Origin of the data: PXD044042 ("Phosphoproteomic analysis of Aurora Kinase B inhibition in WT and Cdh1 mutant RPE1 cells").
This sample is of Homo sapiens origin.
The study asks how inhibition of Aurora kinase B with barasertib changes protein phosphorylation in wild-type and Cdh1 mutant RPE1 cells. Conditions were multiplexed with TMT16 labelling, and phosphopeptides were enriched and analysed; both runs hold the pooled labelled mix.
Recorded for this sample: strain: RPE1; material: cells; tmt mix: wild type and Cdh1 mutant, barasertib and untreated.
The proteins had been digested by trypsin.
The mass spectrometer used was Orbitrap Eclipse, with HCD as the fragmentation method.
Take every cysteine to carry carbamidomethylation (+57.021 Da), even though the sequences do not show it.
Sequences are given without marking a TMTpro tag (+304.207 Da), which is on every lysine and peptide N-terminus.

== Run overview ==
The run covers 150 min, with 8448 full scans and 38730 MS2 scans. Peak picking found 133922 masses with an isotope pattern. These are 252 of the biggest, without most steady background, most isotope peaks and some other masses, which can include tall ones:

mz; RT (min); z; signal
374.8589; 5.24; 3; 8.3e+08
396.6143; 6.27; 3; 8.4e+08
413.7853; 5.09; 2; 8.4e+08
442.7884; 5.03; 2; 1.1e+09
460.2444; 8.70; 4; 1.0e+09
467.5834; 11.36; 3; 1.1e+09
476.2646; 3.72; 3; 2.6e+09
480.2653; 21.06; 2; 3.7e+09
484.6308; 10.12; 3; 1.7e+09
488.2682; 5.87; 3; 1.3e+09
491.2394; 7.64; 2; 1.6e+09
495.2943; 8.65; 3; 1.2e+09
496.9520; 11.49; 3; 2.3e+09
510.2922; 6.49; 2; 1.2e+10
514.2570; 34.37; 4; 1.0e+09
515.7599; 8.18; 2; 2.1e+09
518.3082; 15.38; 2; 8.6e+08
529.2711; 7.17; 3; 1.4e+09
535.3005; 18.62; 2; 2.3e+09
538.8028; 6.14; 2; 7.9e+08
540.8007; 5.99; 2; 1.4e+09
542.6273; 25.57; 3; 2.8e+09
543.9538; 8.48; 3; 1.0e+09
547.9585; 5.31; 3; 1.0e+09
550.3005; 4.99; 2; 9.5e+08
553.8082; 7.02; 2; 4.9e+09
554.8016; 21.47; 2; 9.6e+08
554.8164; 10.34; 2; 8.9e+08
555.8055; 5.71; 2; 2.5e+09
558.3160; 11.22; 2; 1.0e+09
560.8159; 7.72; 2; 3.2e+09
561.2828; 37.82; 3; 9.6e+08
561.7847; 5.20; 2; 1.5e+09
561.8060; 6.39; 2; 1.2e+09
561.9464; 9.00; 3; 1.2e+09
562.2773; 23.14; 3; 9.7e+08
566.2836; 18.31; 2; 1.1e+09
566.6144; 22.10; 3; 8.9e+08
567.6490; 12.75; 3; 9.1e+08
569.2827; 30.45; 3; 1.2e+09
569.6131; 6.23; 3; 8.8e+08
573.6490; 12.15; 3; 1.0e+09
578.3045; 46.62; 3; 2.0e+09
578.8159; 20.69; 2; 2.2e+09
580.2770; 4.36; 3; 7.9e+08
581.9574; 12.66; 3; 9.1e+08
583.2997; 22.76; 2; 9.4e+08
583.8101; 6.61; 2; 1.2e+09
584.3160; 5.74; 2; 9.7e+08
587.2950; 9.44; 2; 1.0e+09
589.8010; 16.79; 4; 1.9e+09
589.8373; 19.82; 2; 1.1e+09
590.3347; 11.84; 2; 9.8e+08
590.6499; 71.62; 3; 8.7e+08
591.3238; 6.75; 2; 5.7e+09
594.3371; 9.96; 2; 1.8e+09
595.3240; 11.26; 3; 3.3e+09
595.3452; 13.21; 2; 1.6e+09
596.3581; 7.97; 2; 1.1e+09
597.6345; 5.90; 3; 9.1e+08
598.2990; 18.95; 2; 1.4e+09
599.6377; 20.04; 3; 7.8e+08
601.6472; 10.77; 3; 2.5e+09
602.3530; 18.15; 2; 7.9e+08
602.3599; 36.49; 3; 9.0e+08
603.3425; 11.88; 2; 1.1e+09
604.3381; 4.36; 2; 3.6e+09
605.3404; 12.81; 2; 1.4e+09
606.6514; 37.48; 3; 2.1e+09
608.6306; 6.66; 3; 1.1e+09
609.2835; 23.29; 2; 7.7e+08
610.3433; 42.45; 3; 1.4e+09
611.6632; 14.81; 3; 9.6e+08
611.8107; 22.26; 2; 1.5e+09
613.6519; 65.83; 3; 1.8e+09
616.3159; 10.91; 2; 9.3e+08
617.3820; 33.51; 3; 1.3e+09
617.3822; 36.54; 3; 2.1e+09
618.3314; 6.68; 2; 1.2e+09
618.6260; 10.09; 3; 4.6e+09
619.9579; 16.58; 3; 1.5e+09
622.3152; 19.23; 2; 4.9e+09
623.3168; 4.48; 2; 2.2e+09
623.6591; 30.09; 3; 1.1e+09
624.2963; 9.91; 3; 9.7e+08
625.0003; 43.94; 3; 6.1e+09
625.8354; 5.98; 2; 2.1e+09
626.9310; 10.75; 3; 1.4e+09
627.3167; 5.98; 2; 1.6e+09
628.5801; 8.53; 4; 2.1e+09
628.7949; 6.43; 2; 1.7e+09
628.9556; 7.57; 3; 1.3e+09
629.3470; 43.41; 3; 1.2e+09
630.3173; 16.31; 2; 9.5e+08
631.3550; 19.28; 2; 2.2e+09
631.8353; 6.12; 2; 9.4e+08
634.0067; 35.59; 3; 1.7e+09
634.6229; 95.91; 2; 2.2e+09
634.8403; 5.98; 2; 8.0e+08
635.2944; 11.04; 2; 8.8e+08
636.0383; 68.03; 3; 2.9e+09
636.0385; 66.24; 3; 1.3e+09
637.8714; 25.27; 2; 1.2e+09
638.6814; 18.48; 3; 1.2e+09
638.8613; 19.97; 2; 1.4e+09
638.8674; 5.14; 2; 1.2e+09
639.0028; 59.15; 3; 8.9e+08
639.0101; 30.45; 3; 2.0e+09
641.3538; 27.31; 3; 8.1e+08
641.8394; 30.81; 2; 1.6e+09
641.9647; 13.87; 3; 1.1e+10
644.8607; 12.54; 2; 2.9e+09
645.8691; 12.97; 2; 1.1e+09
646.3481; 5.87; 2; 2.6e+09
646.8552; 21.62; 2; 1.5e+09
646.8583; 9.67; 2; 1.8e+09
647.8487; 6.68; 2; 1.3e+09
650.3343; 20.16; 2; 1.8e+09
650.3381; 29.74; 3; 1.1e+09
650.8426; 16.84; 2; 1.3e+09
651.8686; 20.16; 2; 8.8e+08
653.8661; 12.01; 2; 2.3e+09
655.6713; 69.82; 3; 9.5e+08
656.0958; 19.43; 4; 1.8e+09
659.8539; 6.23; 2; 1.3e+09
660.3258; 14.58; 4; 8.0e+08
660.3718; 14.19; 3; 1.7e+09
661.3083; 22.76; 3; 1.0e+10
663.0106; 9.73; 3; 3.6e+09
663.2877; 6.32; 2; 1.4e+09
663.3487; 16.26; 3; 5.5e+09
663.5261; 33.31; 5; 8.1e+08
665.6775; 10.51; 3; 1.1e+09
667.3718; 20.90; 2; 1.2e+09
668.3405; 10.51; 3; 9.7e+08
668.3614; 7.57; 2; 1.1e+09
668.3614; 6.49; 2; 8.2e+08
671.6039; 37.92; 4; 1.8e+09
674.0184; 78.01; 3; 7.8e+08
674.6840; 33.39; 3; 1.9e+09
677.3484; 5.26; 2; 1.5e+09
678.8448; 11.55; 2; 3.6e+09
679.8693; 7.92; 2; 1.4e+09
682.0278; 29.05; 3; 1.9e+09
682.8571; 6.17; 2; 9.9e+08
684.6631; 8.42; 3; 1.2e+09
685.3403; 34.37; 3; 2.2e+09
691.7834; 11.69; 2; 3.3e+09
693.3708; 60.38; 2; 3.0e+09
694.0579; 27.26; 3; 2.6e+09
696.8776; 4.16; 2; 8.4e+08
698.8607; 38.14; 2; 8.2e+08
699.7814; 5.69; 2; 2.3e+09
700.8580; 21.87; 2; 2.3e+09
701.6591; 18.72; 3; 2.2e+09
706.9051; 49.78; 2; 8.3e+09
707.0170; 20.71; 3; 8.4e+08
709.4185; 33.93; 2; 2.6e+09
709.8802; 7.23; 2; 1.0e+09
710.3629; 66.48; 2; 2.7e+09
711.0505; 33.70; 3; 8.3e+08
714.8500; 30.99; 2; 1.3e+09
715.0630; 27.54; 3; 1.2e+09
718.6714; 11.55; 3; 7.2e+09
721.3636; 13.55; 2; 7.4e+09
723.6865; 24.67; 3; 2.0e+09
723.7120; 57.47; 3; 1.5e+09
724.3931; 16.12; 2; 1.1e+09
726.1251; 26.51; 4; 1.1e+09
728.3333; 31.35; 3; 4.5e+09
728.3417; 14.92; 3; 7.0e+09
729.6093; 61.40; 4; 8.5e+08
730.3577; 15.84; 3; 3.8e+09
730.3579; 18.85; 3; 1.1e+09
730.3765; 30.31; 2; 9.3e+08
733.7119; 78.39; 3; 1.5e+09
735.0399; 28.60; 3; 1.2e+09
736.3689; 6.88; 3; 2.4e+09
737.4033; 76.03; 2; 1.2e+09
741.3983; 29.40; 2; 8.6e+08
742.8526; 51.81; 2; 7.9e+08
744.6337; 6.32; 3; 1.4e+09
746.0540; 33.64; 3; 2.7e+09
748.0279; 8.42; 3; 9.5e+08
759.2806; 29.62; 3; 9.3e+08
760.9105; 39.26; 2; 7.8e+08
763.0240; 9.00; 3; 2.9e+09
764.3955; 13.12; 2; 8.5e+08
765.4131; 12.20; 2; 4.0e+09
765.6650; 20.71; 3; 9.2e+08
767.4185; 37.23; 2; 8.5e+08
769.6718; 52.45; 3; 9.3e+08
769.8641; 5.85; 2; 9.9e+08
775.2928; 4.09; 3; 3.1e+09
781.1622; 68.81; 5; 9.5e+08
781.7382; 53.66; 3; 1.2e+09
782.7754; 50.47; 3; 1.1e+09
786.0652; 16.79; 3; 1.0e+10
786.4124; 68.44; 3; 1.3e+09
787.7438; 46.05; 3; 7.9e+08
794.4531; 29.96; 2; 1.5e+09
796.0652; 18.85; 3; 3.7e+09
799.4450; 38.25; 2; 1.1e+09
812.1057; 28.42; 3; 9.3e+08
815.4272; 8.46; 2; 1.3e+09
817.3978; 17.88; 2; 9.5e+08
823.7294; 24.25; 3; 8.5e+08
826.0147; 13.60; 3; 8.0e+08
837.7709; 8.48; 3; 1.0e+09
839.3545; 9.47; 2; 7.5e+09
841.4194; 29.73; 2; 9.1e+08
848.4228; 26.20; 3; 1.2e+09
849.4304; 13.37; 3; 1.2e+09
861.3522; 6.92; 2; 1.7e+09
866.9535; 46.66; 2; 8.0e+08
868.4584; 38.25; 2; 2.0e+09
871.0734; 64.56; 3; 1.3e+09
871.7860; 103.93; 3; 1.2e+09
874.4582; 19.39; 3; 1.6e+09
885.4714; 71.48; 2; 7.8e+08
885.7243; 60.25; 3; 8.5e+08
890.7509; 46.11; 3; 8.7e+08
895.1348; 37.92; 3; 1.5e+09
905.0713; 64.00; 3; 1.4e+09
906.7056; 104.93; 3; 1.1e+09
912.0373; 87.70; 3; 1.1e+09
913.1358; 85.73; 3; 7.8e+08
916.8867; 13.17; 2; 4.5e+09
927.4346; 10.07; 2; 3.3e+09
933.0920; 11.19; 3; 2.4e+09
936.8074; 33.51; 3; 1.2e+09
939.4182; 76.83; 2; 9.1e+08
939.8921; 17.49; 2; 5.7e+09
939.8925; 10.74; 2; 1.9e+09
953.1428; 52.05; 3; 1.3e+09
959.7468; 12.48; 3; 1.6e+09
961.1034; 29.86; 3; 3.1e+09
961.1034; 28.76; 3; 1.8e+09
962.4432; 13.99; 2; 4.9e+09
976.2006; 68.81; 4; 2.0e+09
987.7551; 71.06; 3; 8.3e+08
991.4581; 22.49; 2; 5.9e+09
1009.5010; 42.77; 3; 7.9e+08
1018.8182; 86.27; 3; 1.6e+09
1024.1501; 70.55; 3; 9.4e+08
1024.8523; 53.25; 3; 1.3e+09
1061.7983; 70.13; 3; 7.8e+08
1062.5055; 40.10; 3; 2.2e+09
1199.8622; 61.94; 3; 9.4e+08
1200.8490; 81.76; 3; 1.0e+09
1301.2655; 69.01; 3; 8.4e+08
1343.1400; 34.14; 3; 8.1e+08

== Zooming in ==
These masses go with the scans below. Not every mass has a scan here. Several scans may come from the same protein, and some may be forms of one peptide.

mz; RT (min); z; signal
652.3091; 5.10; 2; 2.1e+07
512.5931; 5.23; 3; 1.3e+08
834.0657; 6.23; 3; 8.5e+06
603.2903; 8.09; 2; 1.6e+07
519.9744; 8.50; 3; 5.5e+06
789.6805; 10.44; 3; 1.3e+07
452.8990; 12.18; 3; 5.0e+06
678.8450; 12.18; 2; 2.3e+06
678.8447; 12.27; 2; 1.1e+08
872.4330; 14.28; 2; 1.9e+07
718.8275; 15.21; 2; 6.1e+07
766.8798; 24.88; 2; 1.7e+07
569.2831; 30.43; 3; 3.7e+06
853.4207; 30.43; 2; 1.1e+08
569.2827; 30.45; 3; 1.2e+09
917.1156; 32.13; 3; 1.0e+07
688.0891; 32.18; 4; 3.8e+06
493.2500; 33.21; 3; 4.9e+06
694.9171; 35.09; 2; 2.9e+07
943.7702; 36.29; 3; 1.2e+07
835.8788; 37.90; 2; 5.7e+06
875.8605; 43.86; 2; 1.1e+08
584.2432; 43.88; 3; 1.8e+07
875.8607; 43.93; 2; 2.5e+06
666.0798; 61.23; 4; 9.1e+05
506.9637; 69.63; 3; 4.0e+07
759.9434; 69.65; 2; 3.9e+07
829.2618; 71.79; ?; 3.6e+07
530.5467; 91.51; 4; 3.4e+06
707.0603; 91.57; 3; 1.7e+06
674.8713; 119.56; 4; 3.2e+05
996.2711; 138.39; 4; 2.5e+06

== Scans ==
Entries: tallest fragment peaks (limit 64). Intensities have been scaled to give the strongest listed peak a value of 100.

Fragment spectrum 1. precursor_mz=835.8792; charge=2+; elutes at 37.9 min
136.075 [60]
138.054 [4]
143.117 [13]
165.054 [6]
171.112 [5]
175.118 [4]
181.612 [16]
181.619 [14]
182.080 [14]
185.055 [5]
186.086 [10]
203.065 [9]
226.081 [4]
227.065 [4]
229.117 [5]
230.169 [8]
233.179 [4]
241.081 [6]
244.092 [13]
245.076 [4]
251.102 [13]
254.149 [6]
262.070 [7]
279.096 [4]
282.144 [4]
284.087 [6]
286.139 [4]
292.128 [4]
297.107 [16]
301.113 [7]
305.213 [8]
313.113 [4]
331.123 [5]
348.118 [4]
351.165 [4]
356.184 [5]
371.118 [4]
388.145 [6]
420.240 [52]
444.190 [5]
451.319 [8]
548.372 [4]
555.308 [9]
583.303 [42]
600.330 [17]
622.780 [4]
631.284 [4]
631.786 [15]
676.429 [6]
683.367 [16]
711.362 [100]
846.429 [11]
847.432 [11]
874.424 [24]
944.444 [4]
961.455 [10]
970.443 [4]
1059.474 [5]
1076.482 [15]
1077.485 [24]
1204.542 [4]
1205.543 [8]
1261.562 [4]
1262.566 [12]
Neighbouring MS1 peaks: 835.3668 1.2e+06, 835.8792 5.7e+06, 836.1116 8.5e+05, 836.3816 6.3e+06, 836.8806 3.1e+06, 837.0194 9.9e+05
Marked peaks:
136.08: Imm-Y
143.12: GI-CO internal
171.11: GI internal
182.08: y1
185.06: SD-H2O internal
186.09: QG internal
203.07: SD internal
229.12: ID internal
244.09: DQ internal
251.10: YS internal
279.10: y2-H2O
286.14: GID internal
292.13: YQ internal
297.11: y2
301.11: DQG internal
305.21: tag ion
313.11: SDQ-H2O internal
331.12: SDQ internal
388.15: SDQG internal
420.24: b1
555.31: a2
583.30: b2
683.37: a3
711.36: b3
846.43: a4
847.43: a4 isotope
874.42: b4
961.46: b5
1076.48: b6
1204.54: b7
1261.56: b8
Candidate sequences:
1. DYQYSDQGIDY [99%]
Protein: Calponin-3 (CNN3, Q15417)

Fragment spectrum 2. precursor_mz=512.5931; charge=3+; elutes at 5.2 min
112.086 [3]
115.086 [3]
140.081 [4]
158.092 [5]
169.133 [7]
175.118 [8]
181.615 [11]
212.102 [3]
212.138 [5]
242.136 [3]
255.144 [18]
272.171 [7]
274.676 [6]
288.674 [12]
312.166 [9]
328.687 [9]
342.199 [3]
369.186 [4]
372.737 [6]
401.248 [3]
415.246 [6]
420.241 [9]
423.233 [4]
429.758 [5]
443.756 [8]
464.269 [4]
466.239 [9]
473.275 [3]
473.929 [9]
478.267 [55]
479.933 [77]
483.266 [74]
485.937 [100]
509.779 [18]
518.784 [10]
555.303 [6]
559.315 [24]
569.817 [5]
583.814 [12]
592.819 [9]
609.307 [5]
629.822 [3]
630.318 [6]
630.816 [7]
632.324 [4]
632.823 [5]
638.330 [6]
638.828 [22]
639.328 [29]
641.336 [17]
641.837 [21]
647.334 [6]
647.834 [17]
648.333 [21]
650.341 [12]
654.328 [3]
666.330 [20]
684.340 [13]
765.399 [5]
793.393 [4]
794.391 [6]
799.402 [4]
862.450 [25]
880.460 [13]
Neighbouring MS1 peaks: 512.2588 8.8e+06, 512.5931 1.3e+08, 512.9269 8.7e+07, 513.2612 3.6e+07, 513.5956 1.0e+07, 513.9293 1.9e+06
Marked peaks:
112.09: Imm-R-NH3
158.09: y1-NH3
175.12: y1
212.10: PGG internal
242.14: y5 2+
255.14: y2-NH3
272.17: y2
288.67: b2 2+
312.17: y3-NH3
328.69: b3-NH3 2+
369.19: y4-NH3
415.25: b5 2+
420.24: b1
443.76: b6 2+
466.24: y5-NH3
478.27: b7-H3PO4 2+
479.93: precursor-H3PO4 3+
483.27: y5
509.78: y11-H3PO4 2+
555.30: b9-H3PO4 2+
559.32: b2-NH3
583.81: b10-H3PO4 2+
609.31: y7-H3PO4
666.33: y8-H3PO4
765.40: y9-H3PO4
862.45: y10-H3PO4
Candidate sequences:
1. DRPVGGS(+79.97)PGGPR [99%]
Protein: E3 ubiquitin-protein ligase ZNRF2 (ZNRF2, Q8NHG8)

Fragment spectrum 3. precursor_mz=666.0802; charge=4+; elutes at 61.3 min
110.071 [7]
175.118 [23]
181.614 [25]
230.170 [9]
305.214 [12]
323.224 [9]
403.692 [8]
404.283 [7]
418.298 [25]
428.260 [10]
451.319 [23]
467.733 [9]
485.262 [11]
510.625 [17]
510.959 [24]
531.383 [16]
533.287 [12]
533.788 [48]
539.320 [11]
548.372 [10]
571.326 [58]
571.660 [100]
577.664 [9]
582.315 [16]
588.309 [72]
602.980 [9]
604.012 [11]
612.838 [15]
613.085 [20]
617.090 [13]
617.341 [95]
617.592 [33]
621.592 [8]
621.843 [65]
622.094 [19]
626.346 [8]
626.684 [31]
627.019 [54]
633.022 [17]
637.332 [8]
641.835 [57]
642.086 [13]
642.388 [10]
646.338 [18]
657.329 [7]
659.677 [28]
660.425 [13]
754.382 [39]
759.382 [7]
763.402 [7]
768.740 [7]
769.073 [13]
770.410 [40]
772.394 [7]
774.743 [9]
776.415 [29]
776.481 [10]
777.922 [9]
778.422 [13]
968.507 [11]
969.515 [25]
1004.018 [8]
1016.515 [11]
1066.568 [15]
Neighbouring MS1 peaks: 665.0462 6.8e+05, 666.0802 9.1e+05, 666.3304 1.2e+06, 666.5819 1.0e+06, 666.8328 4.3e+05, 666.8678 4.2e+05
Marked peaks:
175.12: y1
305.21: tag ion
418.30: b1
510.63: b10 3+
510.96: b10 3+ isotope
531.38: b2
588.31: y5
657.33: y6-H3PO4
660.43: b3
754.38: y7-H3PO4
Candidate sequences:
1. LLEGEEERLRLS(+79.97)PS(+79.97)PTSQR [90%]
Protein: Prelamin-A/C (LMNA, P02545)

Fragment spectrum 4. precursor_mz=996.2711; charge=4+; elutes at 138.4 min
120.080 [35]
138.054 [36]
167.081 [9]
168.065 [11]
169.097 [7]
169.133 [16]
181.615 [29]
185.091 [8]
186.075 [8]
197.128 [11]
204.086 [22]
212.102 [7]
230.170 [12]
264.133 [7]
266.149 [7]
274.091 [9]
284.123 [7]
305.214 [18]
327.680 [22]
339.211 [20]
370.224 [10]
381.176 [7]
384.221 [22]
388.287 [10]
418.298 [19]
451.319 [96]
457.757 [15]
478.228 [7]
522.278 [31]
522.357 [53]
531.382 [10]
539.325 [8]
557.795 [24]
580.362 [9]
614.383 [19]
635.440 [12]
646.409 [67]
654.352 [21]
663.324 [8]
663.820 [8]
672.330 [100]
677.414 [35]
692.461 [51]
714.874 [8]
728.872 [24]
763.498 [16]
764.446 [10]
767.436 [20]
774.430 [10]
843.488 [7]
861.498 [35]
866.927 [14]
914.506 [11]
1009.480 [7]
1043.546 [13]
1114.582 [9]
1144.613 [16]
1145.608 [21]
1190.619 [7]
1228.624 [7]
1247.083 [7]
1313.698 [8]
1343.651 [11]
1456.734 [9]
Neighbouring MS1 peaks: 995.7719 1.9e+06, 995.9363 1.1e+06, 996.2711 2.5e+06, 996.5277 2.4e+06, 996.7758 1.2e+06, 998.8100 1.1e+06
Marked peaks:
120.08: Imm-F
305.21: tag ion
327.68: b3 2+
384.22: b4 2+
451.32: y1
457.76: b5 2+
522.28: b6 2+
522.36: y2
539.33: b2
557.80: b7 2+
635.44: y3
654.35: b3
663.32: b9-H2O 2+
663.82: b9-NH3 2+
672.33: b9 2+
692.46: y4
728.87: b10 2+
763.50: y5
767.44: b4
866.93: b12 2+
914.51: b5
1009.48: b15 2+
1043.55: b6
1114.58: b7
1228.62: b8
1247.08: b19 2+
1343.65: b9
1456.73: b10
Candidate sequences:
1. PHDIFEANDLFENGNM(+15.99)TQVQTTLVALAGLAK [90%]
Protein: Calponin-3 (CNN3, Q15417)

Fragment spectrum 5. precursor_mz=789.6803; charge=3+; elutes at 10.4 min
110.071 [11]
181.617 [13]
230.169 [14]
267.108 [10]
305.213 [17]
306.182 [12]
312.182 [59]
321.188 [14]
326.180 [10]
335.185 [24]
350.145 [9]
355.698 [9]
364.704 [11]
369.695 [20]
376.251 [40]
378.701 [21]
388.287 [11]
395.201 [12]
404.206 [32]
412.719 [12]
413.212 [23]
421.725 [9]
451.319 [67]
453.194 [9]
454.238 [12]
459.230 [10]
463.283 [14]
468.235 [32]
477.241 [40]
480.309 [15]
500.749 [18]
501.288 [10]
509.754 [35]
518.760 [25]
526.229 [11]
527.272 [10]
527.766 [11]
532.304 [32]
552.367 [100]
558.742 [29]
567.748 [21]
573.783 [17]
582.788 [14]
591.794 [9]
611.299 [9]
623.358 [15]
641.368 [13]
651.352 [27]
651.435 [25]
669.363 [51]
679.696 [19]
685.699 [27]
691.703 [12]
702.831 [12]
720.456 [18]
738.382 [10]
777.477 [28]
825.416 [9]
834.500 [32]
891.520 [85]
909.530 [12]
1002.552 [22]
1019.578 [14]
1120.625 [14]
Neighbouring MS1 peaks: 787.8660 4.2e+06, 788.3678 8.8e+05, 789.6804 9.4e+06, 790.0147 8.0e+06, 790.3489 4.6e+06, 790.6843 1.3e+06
Marked peaks:
110.07: Imm-H
305.21: tag ion
335.19: b4-H3PO4 2+
376.25: b1
378.70: b5-H3PO4 2+
451.32: y1
463.28: b2
526.23: b7-H3PO4 2+
532.30: b3-H3PO4
552.37: y2
651.44: y3
669.36: b4-H3PO4
720.46: y4-H3PO4
777.48: y5-H3PO4
834.50: y6-H3PO4
891.52: y7-H3PO4
1019.58: y8-H3PO4
1120.63: y9-H3PO4
Candidate sequences:
1. ASS(+79.97)HSS(+79.97)QTQGGGS(+79.97)VTK [75%]
2. ASS(+79.97)HS(+79.97)SQTQGGGS(+79.97)VTK [15%]
3. ASSHS(+79.97)S(+79.97)QTQGGGS(+79.97)VTK [5%]
The doubt is over which residue is modified.
Protein: Prelamin-A/C (LMNA, P02545)

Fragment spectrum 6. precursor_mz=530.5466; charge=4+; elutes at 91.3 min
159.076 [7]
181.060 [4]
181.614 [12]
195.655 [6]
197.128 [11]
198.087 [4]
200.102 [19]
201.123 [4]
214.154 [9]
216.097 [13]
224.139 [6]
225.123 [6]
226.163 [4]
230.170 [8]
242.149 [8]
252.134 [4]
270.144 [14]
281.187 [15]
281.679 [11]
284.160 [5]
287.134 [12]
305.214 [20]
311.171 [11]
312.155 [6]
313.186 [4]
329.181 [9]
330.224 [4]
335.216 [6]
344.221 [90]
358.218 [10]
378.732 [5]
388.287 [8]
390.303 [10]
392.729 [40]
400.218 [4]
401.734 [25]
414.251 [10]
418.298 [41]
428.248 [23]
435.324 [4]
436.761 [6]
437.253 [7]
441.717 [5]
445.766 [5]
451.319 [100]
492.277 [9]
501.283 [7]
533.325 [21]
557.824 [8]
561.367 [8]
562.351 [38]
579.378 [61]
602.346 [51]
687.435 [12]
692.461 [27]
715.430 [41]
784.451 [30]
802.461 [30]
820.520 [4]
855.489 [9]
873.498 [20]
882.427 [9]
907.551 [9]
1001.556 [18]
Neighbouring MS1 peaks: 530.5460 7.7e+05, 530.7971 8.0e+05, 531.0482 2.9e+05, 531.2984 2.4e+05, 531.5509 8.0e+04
Marked peaks:
159.08: SA internal
198.09: SQ-H2O internal
200.10: AQ internal
201.12: LS internal
214.15: QL-CO internal
216.10: SQ internal
226.16: y1 2+
242.15: QL internal
281.68: y2-NH3 2+
287.13: SAQ internal
305.21: tag ion
311.17: QLS-H2O internal
313.19: AQL internal
329.18: QLS internal
390.30: a1
400.22: LSAQ internal
418.30: b1
445.77: y5-NH3 2+
451.32: y1
533.33: b2
561.37: y2-H2O
562.35: y2-NH3
579.38: y2
602.35: b3-H3PO4
692.46: y3
715.43: b4-H3PO4
802.46: b5-H3PO4
820.52: y4
873.50: b6-H3PO4
882.43: b5-H2O
907.55: y5
1001.56: b7-H3PO4
Candidate sequences:
1. IDS(+79.97)LSAQLSQLQK [99%]
Protein: Prelamin-A/C (LMNA, P02545)

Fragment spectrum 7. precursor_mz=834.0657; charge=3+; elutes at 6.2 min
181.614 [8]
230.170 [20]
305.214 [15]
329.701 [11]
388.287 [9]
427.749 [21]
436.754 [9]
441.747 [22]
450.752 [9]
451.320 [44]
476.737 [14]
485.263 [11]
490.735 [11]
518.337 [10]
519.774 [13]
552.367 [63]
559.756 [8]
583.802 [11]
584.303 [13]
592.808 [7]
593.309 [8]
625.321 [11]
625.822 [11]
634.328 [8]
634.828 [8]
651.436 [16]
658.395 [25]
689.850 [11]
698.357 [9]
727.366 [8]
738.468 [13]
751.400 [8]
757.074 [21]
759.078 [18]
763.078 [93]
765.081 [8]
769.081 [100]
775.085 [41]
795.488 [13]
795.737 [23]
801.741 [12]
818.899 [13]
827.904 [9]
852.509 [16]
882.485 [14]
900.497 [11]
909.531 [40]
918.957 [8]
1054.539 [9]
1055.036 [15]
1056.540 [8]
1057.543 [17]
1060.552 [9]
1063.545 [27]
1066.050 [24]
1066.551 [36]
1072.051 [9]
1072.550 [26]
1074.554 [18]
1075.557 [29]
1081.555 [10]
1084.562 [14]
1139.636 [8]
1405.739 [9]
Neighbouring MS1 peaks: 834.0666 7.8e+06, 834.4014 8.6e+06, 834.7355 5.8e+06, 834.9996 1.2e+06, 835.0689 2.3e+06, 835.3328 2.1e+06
Marked peaks:
305.21: tag ion
329.70: b4-H3PO4 2+
441.75: b6-H3PO4 2+
451.32: y1
485.26: b7-H3PO4 2+
490.74: b6 2+
518.34: b2
552.37: y2
592.81: b9-H3PO4 2+
593.31: b9-H3PO4 2+ isotope
651.44: y3
658.40: b4-H3PO4
738.47: y4
795.49: y5
852.51: y6
882.49: b6-H3PO4
909.53: y7
Candidate sequences:
1. GRAS(+79.97)SHSSQT(+79.97)QGGGSVTK [80%]
2. GRAS(+79.97)SHSS(+79.97)QTQGGGSVTK [5%]
The doubt is over which residue is modified.
Protein: Prelamin-A/C (LMNA, P02545)

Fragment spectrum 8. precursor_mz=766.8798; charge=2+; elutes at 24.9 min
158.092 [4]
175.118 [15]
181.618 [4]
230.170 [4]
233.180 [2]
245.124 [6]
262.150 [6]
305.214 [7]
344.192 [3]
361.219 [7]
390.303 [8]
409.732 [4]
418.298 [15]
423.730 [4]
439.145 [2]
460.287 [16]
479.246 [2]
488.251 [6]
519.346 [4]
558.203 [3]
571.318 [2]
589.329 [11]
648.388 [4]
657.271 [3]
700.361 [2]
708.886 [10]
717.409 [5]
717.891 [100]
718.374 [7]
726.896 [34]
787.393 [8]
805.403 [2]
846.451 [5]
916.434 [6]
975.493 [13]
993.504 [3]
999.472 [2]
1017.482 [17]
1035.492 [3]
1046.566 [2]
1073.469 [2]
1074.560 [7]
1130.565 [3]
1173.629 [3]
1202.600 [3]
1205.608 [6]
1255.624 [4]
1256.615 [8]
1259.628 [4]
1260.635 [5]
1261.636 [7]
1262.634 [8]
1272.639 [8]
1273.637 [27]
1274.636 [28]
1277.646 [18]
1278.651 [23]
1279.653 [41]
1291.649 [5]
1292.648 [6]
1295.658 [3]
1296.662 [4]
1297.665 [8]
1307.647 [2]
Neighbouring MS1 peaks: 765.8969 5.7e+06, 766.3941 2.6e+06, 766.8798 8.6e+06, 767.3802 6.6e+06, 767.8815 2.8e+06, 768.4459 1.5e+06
Marked peaks:
158.09: y1-NH3
175.12: y1
245.12: y2-NH3
262.15: y2
305.21: tag ion
344.19: y3-NH3
361.22: y3
390.30: a1
418.30: b1
460.29: y4
519.35: b2
571.32: y5-H2O
589.33: y5
648.39: b3
700.36: y6-H2O
717.41: b4-H3PO4
717.89: precursor-H3PO4 2+
718.37: y6
787.39: y7-H3PO4
846.45: b5-H3PO4
916.43: y8-H3PO4
975.49: b6-H3PO4
1017.48: y9-H3PO4
1073.47: b6
1074.56: b7-H3PO4
1173.63: b8-H3PO4
Candidate sequences:
1. ITES(+79.97)EEVVSR [99%]
Protein: Prelamin-A/C (LMNA, P02545)

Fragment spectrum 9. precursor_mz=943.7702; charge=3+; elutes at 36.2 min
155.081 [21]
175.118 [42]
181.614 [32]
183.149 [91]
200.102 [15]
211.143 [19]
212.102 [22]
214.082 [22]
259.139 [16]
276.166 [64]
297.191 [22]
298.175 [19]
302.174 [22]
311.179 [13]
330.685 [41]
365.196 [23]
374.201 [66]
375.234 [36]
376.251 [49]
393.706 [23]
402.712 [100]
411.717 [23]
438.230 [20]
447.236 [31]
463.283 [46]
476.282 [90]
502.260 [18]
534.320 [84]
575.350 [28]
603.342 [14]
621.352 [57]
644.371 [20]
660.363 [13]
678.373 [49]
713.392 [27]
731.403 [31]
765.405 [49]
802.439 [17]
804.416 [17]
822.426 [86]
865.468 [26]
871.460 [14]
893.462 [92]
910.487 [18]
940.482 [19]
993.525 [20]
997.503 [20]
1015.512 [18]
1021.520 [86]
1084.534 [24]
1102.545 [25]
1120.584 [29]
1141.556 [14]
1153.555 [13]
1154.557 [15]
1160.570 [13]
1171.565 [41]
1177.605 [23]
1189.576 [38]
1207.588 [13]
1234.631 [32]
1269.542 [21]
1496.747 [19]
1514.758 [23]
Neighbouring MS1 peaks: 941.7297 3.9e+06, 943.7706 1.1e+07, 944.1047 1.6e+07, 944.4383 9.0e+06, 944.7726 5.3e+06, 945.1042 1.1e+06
Marked peaks:
155.08: GP internal
175.12: y1
183.15: PI-CO internal
200.10: AQ internal
211.14: PI internal
212.10: GGP internal
259.14: y2-NH3
276.17: y2
298.18: PIS internal
375.23: y3
376.25: b1
463.28: b2
476.28: y4
534.32: b3
575.35: y5
603.34: b4-H2O
621.35: b4
644.37: y6-H3PO4
660.36: b5-H2O
678.37: b5
731.40: y7-H3PO4
765.41: b6
802.44: y8-H3PO4
804.42: b7-H2O
822.43: b7
865.47: a8
893.46: b8
993.53: a9
1021.52: b9
1120.58: b10
1177.61: b11
1234.63: b12
Candidate sequences:
1. ASASGSGAQVGGPISSGSS(+79.97)ASS(+79.97)VTVTR [30%]
2. ASASGSGAQVGGPISSGS(+79.97)SASS(+79.97)VTVTR [25%]
3. ASASGSGAQVGGPISS(+79.97)GSSASS(+79.97)VTVTR [20%]
4. ASASGSGAQVGGPIS(+79.97)SGSSASS(+79.97)VTVTR [15%]
The doubt is over which residue is modified.
Protein: Prelamin-A/C (LMNA, P02545)

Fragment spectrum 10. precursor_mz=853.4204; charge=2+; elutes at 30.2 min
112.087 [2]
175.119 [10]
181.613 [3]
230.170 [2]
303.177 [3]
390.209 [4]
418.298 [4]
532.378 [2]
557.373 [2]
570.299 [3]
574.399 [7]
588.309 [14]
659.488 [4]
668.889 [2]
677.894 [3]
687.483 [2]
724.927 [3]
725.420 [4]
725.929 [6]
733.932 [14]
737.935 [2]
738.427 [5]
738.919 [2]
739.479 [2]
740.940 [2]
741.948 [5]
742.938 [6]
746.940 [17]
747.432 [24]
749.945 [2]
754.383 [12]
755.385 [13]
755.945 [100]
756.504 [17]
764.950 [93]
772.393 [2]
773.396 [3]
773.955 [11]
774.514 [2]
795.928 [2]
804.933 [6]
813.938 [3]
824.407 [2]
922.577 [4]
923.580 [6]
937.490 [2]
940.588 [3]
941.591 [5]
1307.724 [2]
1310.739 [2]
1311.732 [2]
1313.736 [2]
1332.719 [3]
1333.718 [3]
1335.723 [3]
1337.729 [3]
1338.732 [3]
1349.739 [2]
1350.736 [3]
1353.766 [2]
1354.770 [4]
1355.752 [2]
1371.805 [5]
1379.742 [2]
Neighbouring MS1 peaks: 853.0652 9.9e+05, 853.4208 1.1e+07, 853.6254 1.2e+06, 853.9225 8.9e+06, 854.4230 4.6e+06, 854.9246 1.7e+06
Against scan 3, the neutral mass is about 955.47 Da lighter. The peaks in common include scan 3's b1, y1 and y5.
Marked peaks:
112.09: Imm-R-NH3
175.12: y1
303.18: y2
390.21: y3
418.30: b1
557.37: b2-NH3
570.30: y5-H2O
574.40: b2
588.31: y5
659.49: a3
687.48: b3
754.38: y7-H3PO4
756.50: b4-H3PO4
Candidate sequences:
1. LRLS(+79.97)PS(+79.97)PTSQR [90%]
2. LRLS(+79.97)PSPT(+79.97)SQR [5%]
The doubt is over which residue is modified.
Protein: Prelamin-A/C (LMNA, P02545)

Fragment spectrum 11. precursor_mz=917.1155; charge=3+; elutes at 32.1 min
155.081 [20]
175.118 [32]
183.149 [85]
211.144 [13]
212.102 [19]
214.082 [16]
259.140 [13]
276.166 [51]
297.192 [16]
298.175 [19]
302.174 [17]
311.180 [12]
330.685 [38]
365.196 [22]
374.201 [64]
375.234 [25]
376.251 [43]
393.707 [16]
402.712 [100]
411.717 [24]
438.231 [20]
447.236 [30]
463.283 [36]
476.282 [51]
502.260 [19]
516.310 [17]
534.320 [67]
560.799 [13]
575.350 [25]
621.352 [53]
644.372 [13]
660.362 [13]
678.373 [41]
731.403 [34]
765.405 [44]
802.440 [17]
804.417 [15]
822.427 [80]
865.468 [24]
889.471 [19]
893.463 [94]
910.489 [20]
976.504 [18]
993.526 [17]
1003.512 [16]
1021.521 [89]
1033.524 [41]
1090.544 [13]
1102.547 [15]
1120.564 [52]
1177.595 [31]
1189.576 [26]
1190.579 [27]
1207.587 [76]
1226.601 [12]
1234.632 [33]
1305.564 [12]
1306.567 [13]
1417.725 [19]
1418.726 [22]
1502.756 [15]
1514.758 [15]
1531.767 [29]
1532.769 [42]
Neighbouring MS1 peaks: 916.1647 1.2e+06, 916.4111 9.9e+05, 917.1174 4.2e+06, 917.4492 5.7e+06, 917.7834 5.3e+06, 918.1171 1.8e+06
Marked peaks:
155.08: GP internal
175.12: y1
183.15: PI-CO internal
211.14: PI internal
212.10: GGP internal
259.14: y2-NH3
276.17: y2
298.18: PIS internal
375.23: y3
376.25: b1
463.28: b2
476.28: y4
516.31: b3-H2O
534.32: b3
575.35: y5
621.35: b4
644.37: y6-H3PO4
660.36: b5-H2O
678.37: b5
731.40: y7-H3PO4
765.41: b6
802.44: y8-H3PO4
804.42: b7-H2O
822.43: b7
865.47: a8
889.47: y9-H3PO4
893.46: b8
976.50: y10-H3PO4
993.53: a9
1003.51: b9-H2O
1021.52: b9
1033.52: y11-H3PO4
1120.56: y12-H3PO4
1207.59: y13-H3PO4
1234.63: b12
1305.56: y13
1306.57: y13 isotope
1417.73: y15-H3PO4
1418.73: y15-H3PO4 isotope
1531.77: y17-H3PO4
1532.77: y17-H3PO4 isotope
Candidate sequences:
1. ASASGSGAQVGGPISSGSSASS(+79.97)VTVTR [90%]
2. ASASGSGAQVGGPISSGSSAS(+79.97)SVTVTR [5%]
The doubt is over which residue is modified.
Protein: Prelamin-A/C (LMNA, P02545)

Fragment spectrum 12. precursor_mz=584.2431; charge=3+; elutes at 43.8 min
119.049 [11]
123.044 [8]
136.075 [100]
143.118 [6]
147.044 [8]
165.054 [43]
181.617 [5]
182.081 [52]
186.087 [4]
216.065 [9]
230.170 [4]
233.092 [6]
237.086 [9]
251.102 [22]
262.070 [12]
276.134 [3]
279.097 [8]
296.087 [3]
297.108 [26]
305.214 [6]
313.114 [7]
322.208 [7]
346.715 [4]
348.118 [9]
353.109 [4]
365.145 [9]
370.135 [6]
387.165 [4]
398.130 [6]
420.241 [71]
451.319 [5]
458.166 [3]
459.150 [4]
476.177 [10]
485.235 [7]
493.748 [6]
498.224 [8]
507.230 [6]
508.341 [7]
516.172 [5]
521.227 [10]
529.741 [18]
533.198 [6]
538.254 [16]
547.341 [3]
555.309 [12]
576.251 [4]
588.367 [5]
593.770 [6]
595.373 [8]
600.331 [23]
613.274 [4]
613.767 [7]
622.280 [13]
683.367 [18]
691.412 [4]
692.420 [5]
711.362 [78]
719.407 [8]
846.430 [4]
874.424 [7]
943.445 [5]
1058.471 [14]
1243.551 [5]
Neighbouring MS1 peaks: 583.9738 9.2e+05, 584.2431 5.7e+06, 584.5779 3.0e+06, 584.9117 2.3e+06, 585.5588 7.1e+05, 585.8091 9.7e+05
Compared with scan 1, this peptide measures about 79.96 Da heavier. Recurring here: scan 1's b1, b3, b4, y1 and y2.
Marked peaks:
136.08: Imm-Y
182.08: y1
186.09: QG internal
279.10: y2-H2O
297.11: y2
305.21: tag ion
420.24: b1
555.31: a2
683.37: a3
711.36: b3
846.43: a4
874.42: b4
943.45: b5-H3PO4
1058.47: b6-H3PO4
1243.55: b8-H3PO4
Candidate sequences:
1. DYQYS(+79.97)DQGIDY [99%]
Protein: Calponin-3 (CNN3, Q15417)

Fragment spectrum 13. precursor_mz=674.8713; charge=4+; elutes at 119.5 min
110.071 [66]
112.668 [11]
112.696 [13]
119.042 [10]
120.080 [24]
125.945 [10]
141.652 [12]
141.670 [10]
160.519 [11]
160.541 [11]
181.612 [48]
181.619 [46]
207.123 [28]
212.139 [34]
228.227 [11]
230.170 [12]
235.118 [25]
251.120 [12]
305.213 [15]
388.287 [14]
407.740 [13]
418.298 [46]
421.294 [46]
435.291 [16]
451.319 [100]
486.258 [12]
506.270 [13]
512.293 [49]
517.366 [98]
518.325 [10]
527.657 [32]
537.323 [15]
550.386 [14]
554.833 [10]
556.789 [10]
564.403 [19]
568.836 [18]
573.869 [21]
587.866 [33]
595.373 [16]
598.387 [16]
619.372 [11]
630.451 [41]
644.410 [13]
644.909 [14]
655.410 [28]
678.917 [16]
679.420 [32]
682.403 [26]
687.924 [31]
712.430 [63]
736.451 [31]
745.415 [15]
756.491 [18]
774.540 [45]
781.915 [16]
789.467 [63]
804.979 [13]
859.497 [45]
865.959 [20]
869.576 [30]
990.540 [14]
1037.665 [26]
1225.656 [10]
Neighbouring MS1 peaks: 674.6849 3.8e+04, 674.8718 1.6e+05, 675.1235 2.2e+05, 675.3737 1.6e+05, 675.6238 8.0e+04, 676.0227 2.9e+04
Marked peaks:
110.07: Imm-H
120.08: Imm-F
207.12: PH-CO internal
235.12: PH internal
305.21: tag ion
418.30: b1
451.32: y1
506.27: PAHLS internal
517.37: b2
587.87: b9-H3PO4 2+
598.39: y2
630.45: b3
644.41: b10-H3PO4 2+
644.91: b10-H3PO4 2+ isotope
655.41: y3
687.92: b11-H3PO4 2+
712.43: y4
736.45: b12-H3PO4 2+
756.49: b5-H3PO4
804.98: b13-H3PO4 2+
859.50: y5
869.58: b6-H3PO4
990.54: y6
1037.67: b8-H3PO4
Candidate sequences:
1. LVIGS(+79.97)LPAHLSPHMFGGFK [99%]
Protein: E3 ubiquitin-protein ligase ZNRF2 (ZNRF2, Q8NHG8)

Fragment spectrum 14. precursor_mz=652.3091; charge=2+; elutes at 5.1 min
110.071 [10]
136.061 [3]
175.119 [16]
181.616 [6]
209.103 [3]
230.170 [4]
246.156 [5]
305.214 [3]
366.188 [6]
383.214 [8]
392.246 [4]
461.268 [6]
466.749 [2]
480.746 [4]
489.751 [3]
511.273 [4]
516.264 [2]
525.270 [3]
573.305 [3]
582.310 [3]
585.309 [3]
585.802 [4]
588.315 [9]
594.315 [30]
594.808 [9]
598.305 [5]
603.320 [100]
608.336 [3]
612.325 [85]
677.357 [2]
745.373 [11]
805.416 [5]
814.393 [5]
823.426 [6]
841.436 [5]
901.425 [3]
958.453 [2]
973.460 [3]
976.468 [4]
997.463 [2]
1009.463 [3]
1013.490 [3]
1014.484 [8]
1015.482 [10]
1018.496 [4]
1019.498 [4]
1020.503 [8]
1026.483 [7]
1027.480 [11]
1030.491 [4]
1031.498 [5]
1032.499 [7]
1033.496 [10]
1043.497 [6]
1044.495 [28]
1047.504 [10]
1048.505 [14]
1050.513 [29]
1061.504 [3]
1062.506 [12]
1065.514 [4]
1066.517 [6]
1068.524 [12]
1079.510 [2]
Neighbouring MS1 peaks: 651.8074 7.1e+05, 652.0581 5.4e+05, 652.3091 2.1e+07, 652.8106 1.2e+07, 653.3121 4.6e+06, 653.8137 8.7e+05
Marked peaks:
110.07: Imm-H
175.12: y1
246.16: y2
305.21: tag ion
366.19: y3-NH3
383.21: y3
392.25: b1
461.27: b2-H3PO4
480.75: b6-H3PO4 2+
511.27: y4
516.26: b7-H3PO4 2+
598.31: y5
603.32: precursor-H3PO4 2+
608.34: b3-H3PO4
745.37: y6
814.39: y7-H3PO4
823.43: b5-H3PO4
Candidate sequences:
1. SS(+79.97)FSQHAR [98%]
Protein: Prelamin-A/C (LMNA, P02545)

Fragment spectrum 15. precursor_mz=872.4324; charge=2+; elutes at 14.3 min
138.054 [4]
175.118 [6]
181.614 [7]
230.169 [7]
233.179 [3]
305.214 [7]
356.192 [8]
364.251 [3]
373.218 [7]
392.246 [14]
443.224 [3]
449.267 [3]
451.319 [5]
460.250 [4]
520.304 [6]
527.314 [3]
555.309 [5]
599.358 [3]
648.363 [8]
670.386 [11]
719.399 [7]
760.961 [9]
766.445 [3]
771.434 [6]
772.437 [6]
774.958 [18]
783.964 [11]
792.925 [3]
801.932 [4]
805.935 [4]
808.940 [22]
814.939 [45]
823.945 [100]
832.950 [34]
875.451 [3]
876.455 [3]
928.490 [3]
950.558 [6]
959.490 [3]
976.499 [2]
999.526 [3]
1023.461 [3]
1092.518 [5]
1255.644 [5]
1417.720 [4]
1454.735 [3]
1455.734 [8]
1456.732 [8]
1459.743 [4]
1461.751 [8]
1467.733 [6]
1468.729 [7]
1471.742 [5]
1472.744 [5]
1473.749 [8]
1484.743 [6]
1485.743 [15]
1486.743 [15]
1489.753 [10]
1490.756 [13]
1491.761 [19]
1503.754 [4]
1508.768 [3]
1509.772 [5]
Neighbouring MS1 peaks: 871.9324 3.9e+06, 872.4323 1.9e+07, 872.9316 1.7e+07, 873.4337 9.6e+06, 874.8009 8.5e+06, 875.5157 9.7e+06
Marked peaks:
175.12: y1
305.21: tag ion
356.19: y3-NH3
364.25: a1
373.22: y3
392.25: b1
443.22: y4-NH3
449.27: b2
460.25: y4
520.30: b3
648.36: b4
670.39: y6
719.40: b5
771.43: y7
875.45: b7-H3PO4
876.46: b7-H3PO4 isotope
976.50: b8-H3PO4
Candidate sequences:
1. SGAQASS(+79.97)TPLSPTR [55%]
2. SGAQAS(+79.97)STPLSPTR [45%]
The doubt is over which residue is modified.
Protein: Prelamin-A/C (LMNA, P02545)

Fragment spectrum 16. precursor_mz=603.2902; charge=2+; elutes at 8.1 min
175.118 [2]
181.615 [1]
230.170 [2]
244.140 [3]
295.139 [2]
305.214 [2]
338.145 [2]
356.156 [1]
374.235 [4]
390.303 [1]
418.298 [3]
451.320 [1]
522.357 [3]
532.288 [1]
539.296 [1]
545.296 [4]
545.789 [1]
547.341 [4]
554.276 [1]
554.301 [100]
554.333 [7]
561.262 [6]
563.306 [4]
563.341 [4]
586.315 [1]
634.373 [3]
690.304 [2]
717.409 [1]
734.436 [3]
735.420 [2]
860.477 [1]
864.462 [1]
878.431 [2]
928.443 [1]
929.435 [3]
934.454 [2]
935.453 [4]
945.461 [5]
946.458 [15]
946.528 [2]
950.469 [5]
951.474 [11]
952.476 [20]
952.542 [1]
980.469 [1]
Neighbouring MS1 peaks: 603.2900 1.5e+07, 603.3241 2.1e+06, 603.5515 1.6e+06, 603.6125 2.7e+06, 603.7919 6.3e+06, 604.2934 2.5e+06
Marked peaks:
175.12: y1
244.14: y2-H3PO4
305.21: tag ion
390.30: a1
418.30: b1
547.34: b2
554.30: precursor-H3PO4 2+
561.26: y5-H3PO4
634.37: b3
690.30: y6-H3PO4
717.41: b4-H2O
735.42: b4
864.46: b5
Candidate sequences:
1. LESTES(+79.97)R [99%]
Protein: Prelamin-A/C (LMNA, P02545)

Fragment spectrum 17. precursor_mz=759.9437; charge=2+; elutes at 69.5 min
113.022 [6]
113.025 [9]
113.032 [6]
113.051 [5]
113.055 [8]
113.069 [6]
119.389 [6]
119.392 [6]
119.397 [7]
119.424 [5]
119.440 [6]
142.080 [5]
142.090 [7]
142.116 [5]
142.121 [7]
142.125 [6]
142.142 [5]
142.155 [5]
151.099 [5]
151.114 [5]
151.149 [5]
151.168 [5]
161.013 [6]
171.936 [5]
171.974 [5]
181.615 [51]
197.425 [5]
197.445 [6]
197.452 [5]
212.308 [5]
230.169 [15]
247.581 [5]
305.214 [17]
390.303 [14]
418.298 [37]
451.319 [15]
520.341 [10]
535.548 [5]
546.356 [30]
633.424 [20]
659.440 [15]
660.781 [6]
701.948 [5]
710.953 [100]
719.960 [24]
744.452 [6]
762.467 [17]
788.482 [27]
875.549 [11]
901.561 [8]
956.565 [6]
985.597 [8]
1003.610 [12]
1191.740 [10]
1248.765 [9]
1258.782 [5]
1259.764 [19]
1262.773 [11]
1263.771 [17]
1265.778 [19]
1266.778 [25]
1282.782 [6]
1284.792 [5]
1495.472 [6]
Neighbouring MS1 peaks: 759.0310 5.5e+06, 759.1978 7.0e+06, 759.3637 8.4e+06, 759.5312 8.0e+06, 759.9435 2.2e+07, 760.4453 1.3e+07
Marked peaks:
305.21: tag ion
390.30: a1
418.30: b1
451.32: y1
520.34: y2-H3PO4
546.36: b2
633.42: y3-H3PO4
659.44: b3
710.95: precursor-H3PO4 2+
762.47: y4-H3PO4
788.48: b4
875.55: y5-H3PO4
901.56: b5
1003.61: y6-H3PO4
Candidate sequences:
1. LQLELS(+79.97)K [99%]
Protein: Prelamin-A/C (LMNA, P02545) (or a close relative)

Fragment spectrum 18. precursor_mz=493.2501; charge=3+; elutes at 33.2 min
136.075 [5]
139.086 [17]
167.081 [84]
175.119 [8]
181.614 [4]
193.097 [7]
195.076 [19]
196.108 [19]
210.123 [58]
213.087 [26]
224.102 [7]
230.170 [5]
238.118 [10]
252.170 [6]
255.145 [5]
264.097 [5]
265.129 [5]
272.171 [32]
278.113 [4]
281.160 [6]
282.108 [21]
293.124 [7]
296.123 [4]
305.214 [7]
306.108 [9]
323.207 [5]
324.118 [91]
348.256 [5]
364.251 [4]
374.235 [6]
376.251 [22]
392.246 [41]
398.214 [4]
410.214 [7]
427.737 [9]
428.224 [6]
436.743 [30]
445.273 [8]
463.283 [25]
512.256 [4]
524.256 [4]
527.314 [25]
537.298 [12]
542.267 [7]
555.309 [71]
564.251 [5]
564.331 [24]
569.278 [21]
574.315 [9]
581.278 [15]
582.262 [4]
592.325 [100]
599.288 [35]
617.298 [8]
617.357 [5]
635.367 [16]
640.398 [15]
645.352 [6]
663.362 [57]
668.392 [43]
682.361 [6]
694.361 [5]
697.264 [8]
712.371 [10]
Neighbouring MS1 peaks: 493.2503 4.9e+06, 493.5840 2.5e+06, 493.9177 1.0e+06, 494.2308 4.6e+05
Marked peaks:
136.08: Imm-Y
175.12: y1
255.15: y2-NH3
272.17: y2
305.21: tag ion
364.25: a1
392.25: b1
428.22: y4-H3PO4
527.31: a2
537.30: b2-H2O
542.27: y5-H3PO4
555.31: b2
599.29: y6-H3PO4
640.40: a3
668.39: b3
697.26: y6
712.37: y7-H3PO4
Candidate sequences:
1. SYLLGNSS(+79.97)PR [70%]
2. SYLLGNS(+79.97)SPR [25%]
The doubt is over which residue is modified.
Protein: Prelamin-A/C (LMNA, P02545)

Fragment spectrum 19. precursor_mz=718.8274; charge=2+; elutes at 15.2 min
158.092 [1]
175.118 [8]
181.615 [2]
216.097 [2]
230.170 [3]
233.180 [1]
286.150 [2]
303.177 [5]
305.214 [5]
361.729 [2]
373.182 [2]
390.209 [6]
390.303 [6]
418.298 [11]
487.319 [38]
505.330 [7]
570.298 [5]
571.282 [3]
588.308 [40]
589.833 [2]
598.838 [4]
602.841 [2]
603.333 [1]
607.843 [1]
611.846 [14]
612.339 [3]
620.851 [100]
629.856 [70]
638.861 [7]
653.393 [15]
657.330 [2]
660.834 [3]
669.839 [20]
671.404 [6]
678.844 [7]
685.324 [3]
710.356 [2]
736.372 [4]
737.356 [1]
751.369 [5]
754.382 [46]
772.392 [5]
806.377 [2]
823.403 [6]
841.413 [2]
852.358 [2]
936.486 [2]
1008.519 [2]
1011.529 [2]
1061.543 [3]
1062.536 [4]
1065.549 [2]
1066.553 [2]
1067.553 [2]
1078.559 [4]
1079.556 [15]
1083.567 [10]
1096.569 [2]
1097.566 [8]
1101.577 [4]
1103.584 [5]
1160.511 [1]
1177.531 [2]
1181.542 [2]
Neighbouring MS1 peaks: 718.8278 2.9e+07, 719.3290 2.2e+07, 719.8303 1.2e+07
Against scan 10, this peptide measures about 269.19 Da lighter. Recurring here: scan 10's b1, y1, y2, y3 and y5.
Marked peaks:
158.09: y1-NH3
175.12: y1
286.15: y2-NH3
303.18: y2
305.21: tag ion
373.18: y3-NH3
390.21: y3
390.30: a1
418.30: b1
487.32: b2-H3PO4
570.30: y5-H2O
571.28: y5-NH3
588.31: y5
657.33: y6-H3PO4
669.84: precursor-H3PO4 2+
751.37: b4-H3PO4
754.38: y7-H3PO4
852.36: y7
Candidate sequences:
1. LS(+79.97)PS(+79.97)PTSQR [99%]
Protein: Prelamin-A/C (LMNA, P02545)

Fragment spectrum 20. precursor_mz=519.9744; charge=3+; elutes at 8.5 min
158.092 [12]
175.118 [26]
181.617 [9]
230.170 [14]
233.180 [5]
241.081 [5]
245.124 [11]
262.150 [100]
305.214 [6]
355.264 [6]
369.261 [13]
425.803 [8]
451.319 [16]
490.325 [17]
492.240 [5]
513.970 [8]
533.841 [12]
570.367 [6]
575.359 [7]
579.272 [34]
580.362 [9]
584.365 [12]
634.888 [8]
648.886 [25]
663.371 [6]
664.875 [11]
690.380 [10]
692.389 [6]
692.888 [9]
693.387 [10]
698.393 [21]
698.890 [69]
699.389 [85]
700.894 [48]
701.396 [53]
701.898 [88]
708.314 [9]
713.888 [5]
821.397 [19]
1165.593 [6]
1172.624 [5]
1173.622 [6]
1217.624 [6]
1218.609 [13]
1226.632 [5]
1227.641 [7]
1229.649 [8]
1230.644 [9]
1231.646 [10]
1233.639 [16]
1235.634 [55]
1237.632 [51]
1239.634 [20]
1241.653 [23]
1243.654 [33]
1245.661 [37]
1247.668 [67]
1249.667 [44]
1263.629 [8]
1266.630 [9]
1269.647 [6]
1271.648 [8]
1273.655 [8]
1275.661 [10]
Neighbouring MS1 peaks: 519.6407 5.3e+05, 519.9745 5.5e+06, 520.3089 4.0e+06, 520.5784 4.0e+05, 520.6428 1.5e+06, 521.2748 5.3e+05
Marked peaks:
158.09: y1-NH3
175.12: y1
245.12: y2-NH3
262.15: y2
305.21: tag ion
369.26: b1 2+
425.80: b2 2+
490.33: b3 2+
492.24: y4
513.97: precursor-H2O 3+
533.84: b4 2+
575.36: b5-H2O 2+
579.27: y5
584.37: b5 2+
648.89: b6 2+
708.31: y6
821.40: y7
Candidate sequences:
1. KLESTESR [99%]
Protein: Prelamin-A/C (LMNA, P02545)

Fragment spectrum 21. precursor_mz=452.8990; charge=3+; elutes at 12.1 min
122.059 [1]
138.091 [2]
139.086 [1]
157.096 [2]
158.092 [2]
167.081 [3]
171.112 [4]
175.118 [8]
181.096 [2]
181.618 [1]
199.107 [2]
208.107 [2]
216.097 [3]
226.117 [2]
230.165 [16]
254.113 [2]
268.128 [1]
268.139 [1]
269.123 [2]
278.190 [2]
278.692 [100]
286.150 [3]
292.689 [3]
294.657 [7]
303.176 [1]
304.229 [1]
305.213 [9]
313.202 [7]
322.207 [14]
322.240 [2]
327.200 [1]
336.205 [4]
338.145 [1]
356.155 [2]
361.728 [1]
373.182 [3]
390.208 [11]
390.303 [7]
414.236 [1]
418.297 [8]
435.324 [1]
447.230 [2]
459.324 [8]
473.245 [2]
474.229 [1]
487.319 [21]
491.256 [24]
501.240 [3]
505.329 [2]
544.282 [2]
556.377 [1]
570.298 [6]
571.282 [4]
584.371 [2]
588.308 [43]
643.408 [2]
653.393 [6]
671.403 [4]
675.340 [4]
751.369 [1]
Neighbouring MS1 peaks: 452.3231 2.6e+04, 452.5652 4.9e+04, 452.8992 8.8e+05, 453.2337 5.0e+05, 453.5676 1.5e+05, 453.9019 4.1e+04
Relative to scan 19, this peptide measures about 79.97 Da lighter. Recurring here: that scan's b1, y1, y2, y3 and y5.
Marked peaks:
158.09: y1-NH3
171.11: PT-CO internal
175.12: y1
181.10: PT-H2O internal
199.11: PT internal
216.10: SQ internal
286.15: y2-NH3
294.66: y5 2+
303.18: y2
305.21: tag ion
373.18: y3-NH3
390.21: y3
390.30: a1
418.30: b1
473.25: y4-H2O
474.23: y4-NH3
487.32: b2-H3PO4
491.26: y4
570.30: y5-H2O
571.28: y5-NH3
584.37: b3-H3PO4
588.31: y5
671.40: b4-H3PO4
675.34: y6
751.37: b4-H2O
Candidate sequences:
1. LS(+79.97)PSPTSQR [98%]
Protein: Prelamin-A/C (LMNA, P02545)

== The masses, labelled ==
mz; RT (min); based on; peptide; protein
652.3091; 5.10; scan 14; SS(+79.97)FSQHAR; LMNA
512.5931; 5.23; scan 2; DRPVGGS(+79.97)PGGPR; ZNRF2
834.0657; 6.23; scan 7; GRAS(+79.97)SHSSQT(+79.97)QGGGSVTK (site uncertain); LMNA
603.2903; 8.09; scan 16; LESTES(+79.97)R; LMNA
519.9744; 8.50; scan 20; KLESTESR; LMNA
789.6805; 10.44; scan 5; ASS(+79.97)HSS(+79.97)QTQGGGS(+79.97)VTK (site uncertain); LMNA
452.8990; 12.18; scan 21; LS(+79.97)PSPTSQR; LMNA
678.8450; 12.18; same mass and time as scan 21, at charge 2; LS(+79.97)PSPTSQR; LMNA
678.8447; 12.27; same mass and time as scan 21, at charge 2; LS(+79.97)PSPTSQR; LMNA
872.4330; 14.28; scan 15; SGAQASS(+79.97)TPLSPTR (site uncertain); LMNA
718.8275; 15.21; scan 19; LS(+79.97)PS(+79.97)PTSQR; LMNA
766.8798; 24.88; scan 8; ITES(+79.97)EEVVSR; LMNA
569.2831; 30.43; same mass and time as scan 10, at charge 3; LRLS(+79.97)PS(+79.97)PTSQR (site uncertain); LMNA
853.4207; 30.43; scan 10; LRLS(+79.97)PS(+79.97)PTSQR (site uncertain); LMNA
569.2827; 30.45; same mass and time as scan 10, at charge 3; LRLS(+79.97)PS(+79.97)PTSQR (site uncertain); LMNA
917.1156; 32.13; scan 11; ASASGSGAQVGGPISSGSSASS(+79.97)VTVTR (site uncertain); LMNA
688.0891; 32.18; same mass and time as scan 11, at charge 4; ASASGSGAQVGGPISSGSSASS(+79.97)VTVTR (site uncertain); LMNA
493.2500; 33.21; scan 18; SYLLGNSS(+79.97)PR (site uncertain); LMNA
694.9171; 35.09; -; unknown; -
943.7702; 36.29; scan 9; ASASGSGAQVGGPISSGSS(+79.97)ASS(+79.97)VTVTR (site uncertain); LMNA
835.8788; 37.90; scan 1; DYQYSDQGIDY; CNN3
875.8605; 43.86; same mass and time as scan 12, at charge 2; DYQYS(+79.97)DQGIDY; CNN3
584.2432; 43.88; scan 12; DYQYS(+79.97)DQGIDY; CNN3
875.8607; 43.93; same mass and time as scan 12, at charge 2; DYQYS(+79.97)DQGIDY; CNN3
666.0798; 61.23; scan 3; LLEGEEERLRLS(+79.97)PS(+79.97)PTSQR; LMNA
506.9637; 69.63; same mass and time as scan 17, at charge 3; LQLELS(+79.97)K; LMNA (or a close relative)
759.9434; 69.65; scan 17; LQLELS(+79.97)K; LMNA (or a close relative)
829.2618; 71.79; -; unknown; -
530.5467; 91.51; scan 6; IDS(+79.97)LSAQLSQLQK; LMNA
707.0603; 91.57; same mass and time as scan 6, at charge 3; IDS(+79.97)LSAQLSQLQK; LMNA
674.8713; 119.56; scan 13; LVIGS(+79.97)LPAHLSPHMFGGFK; ZNRF2
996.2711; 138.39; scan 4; PHDIFEANDLFENGNM(+15.99)TQVQTTLVALAGLAK; CNN3

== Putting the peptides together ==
- Scans 1, 4 and 12: 2 peptides of Calponin-3 (CNN3, Q15417). These scans cover residues 100-130 and 319-329 of its 329 residues.
- Scans 2 and 13: 2 peptides of E3 ubiquitin-protein ligase ZNRF2 (ZNRF2, Q8NHG8). These scans cover residues 129-159 of its 242 residues.
- Scans 3, 5, 6, 7, 8, 9, 10, 11, 14, 15, 16, 17, 18, 19, 20 and 21: 14 peptides of Prelamin-A/C (LMNA, P02545). These scans cover residues 12-25, 63-72, 102-108, 299-311, 379-397, 400-417, 420-435, 598-624 and 645-654 of its 664 residues. 1 of the peptides could also come from a close relative.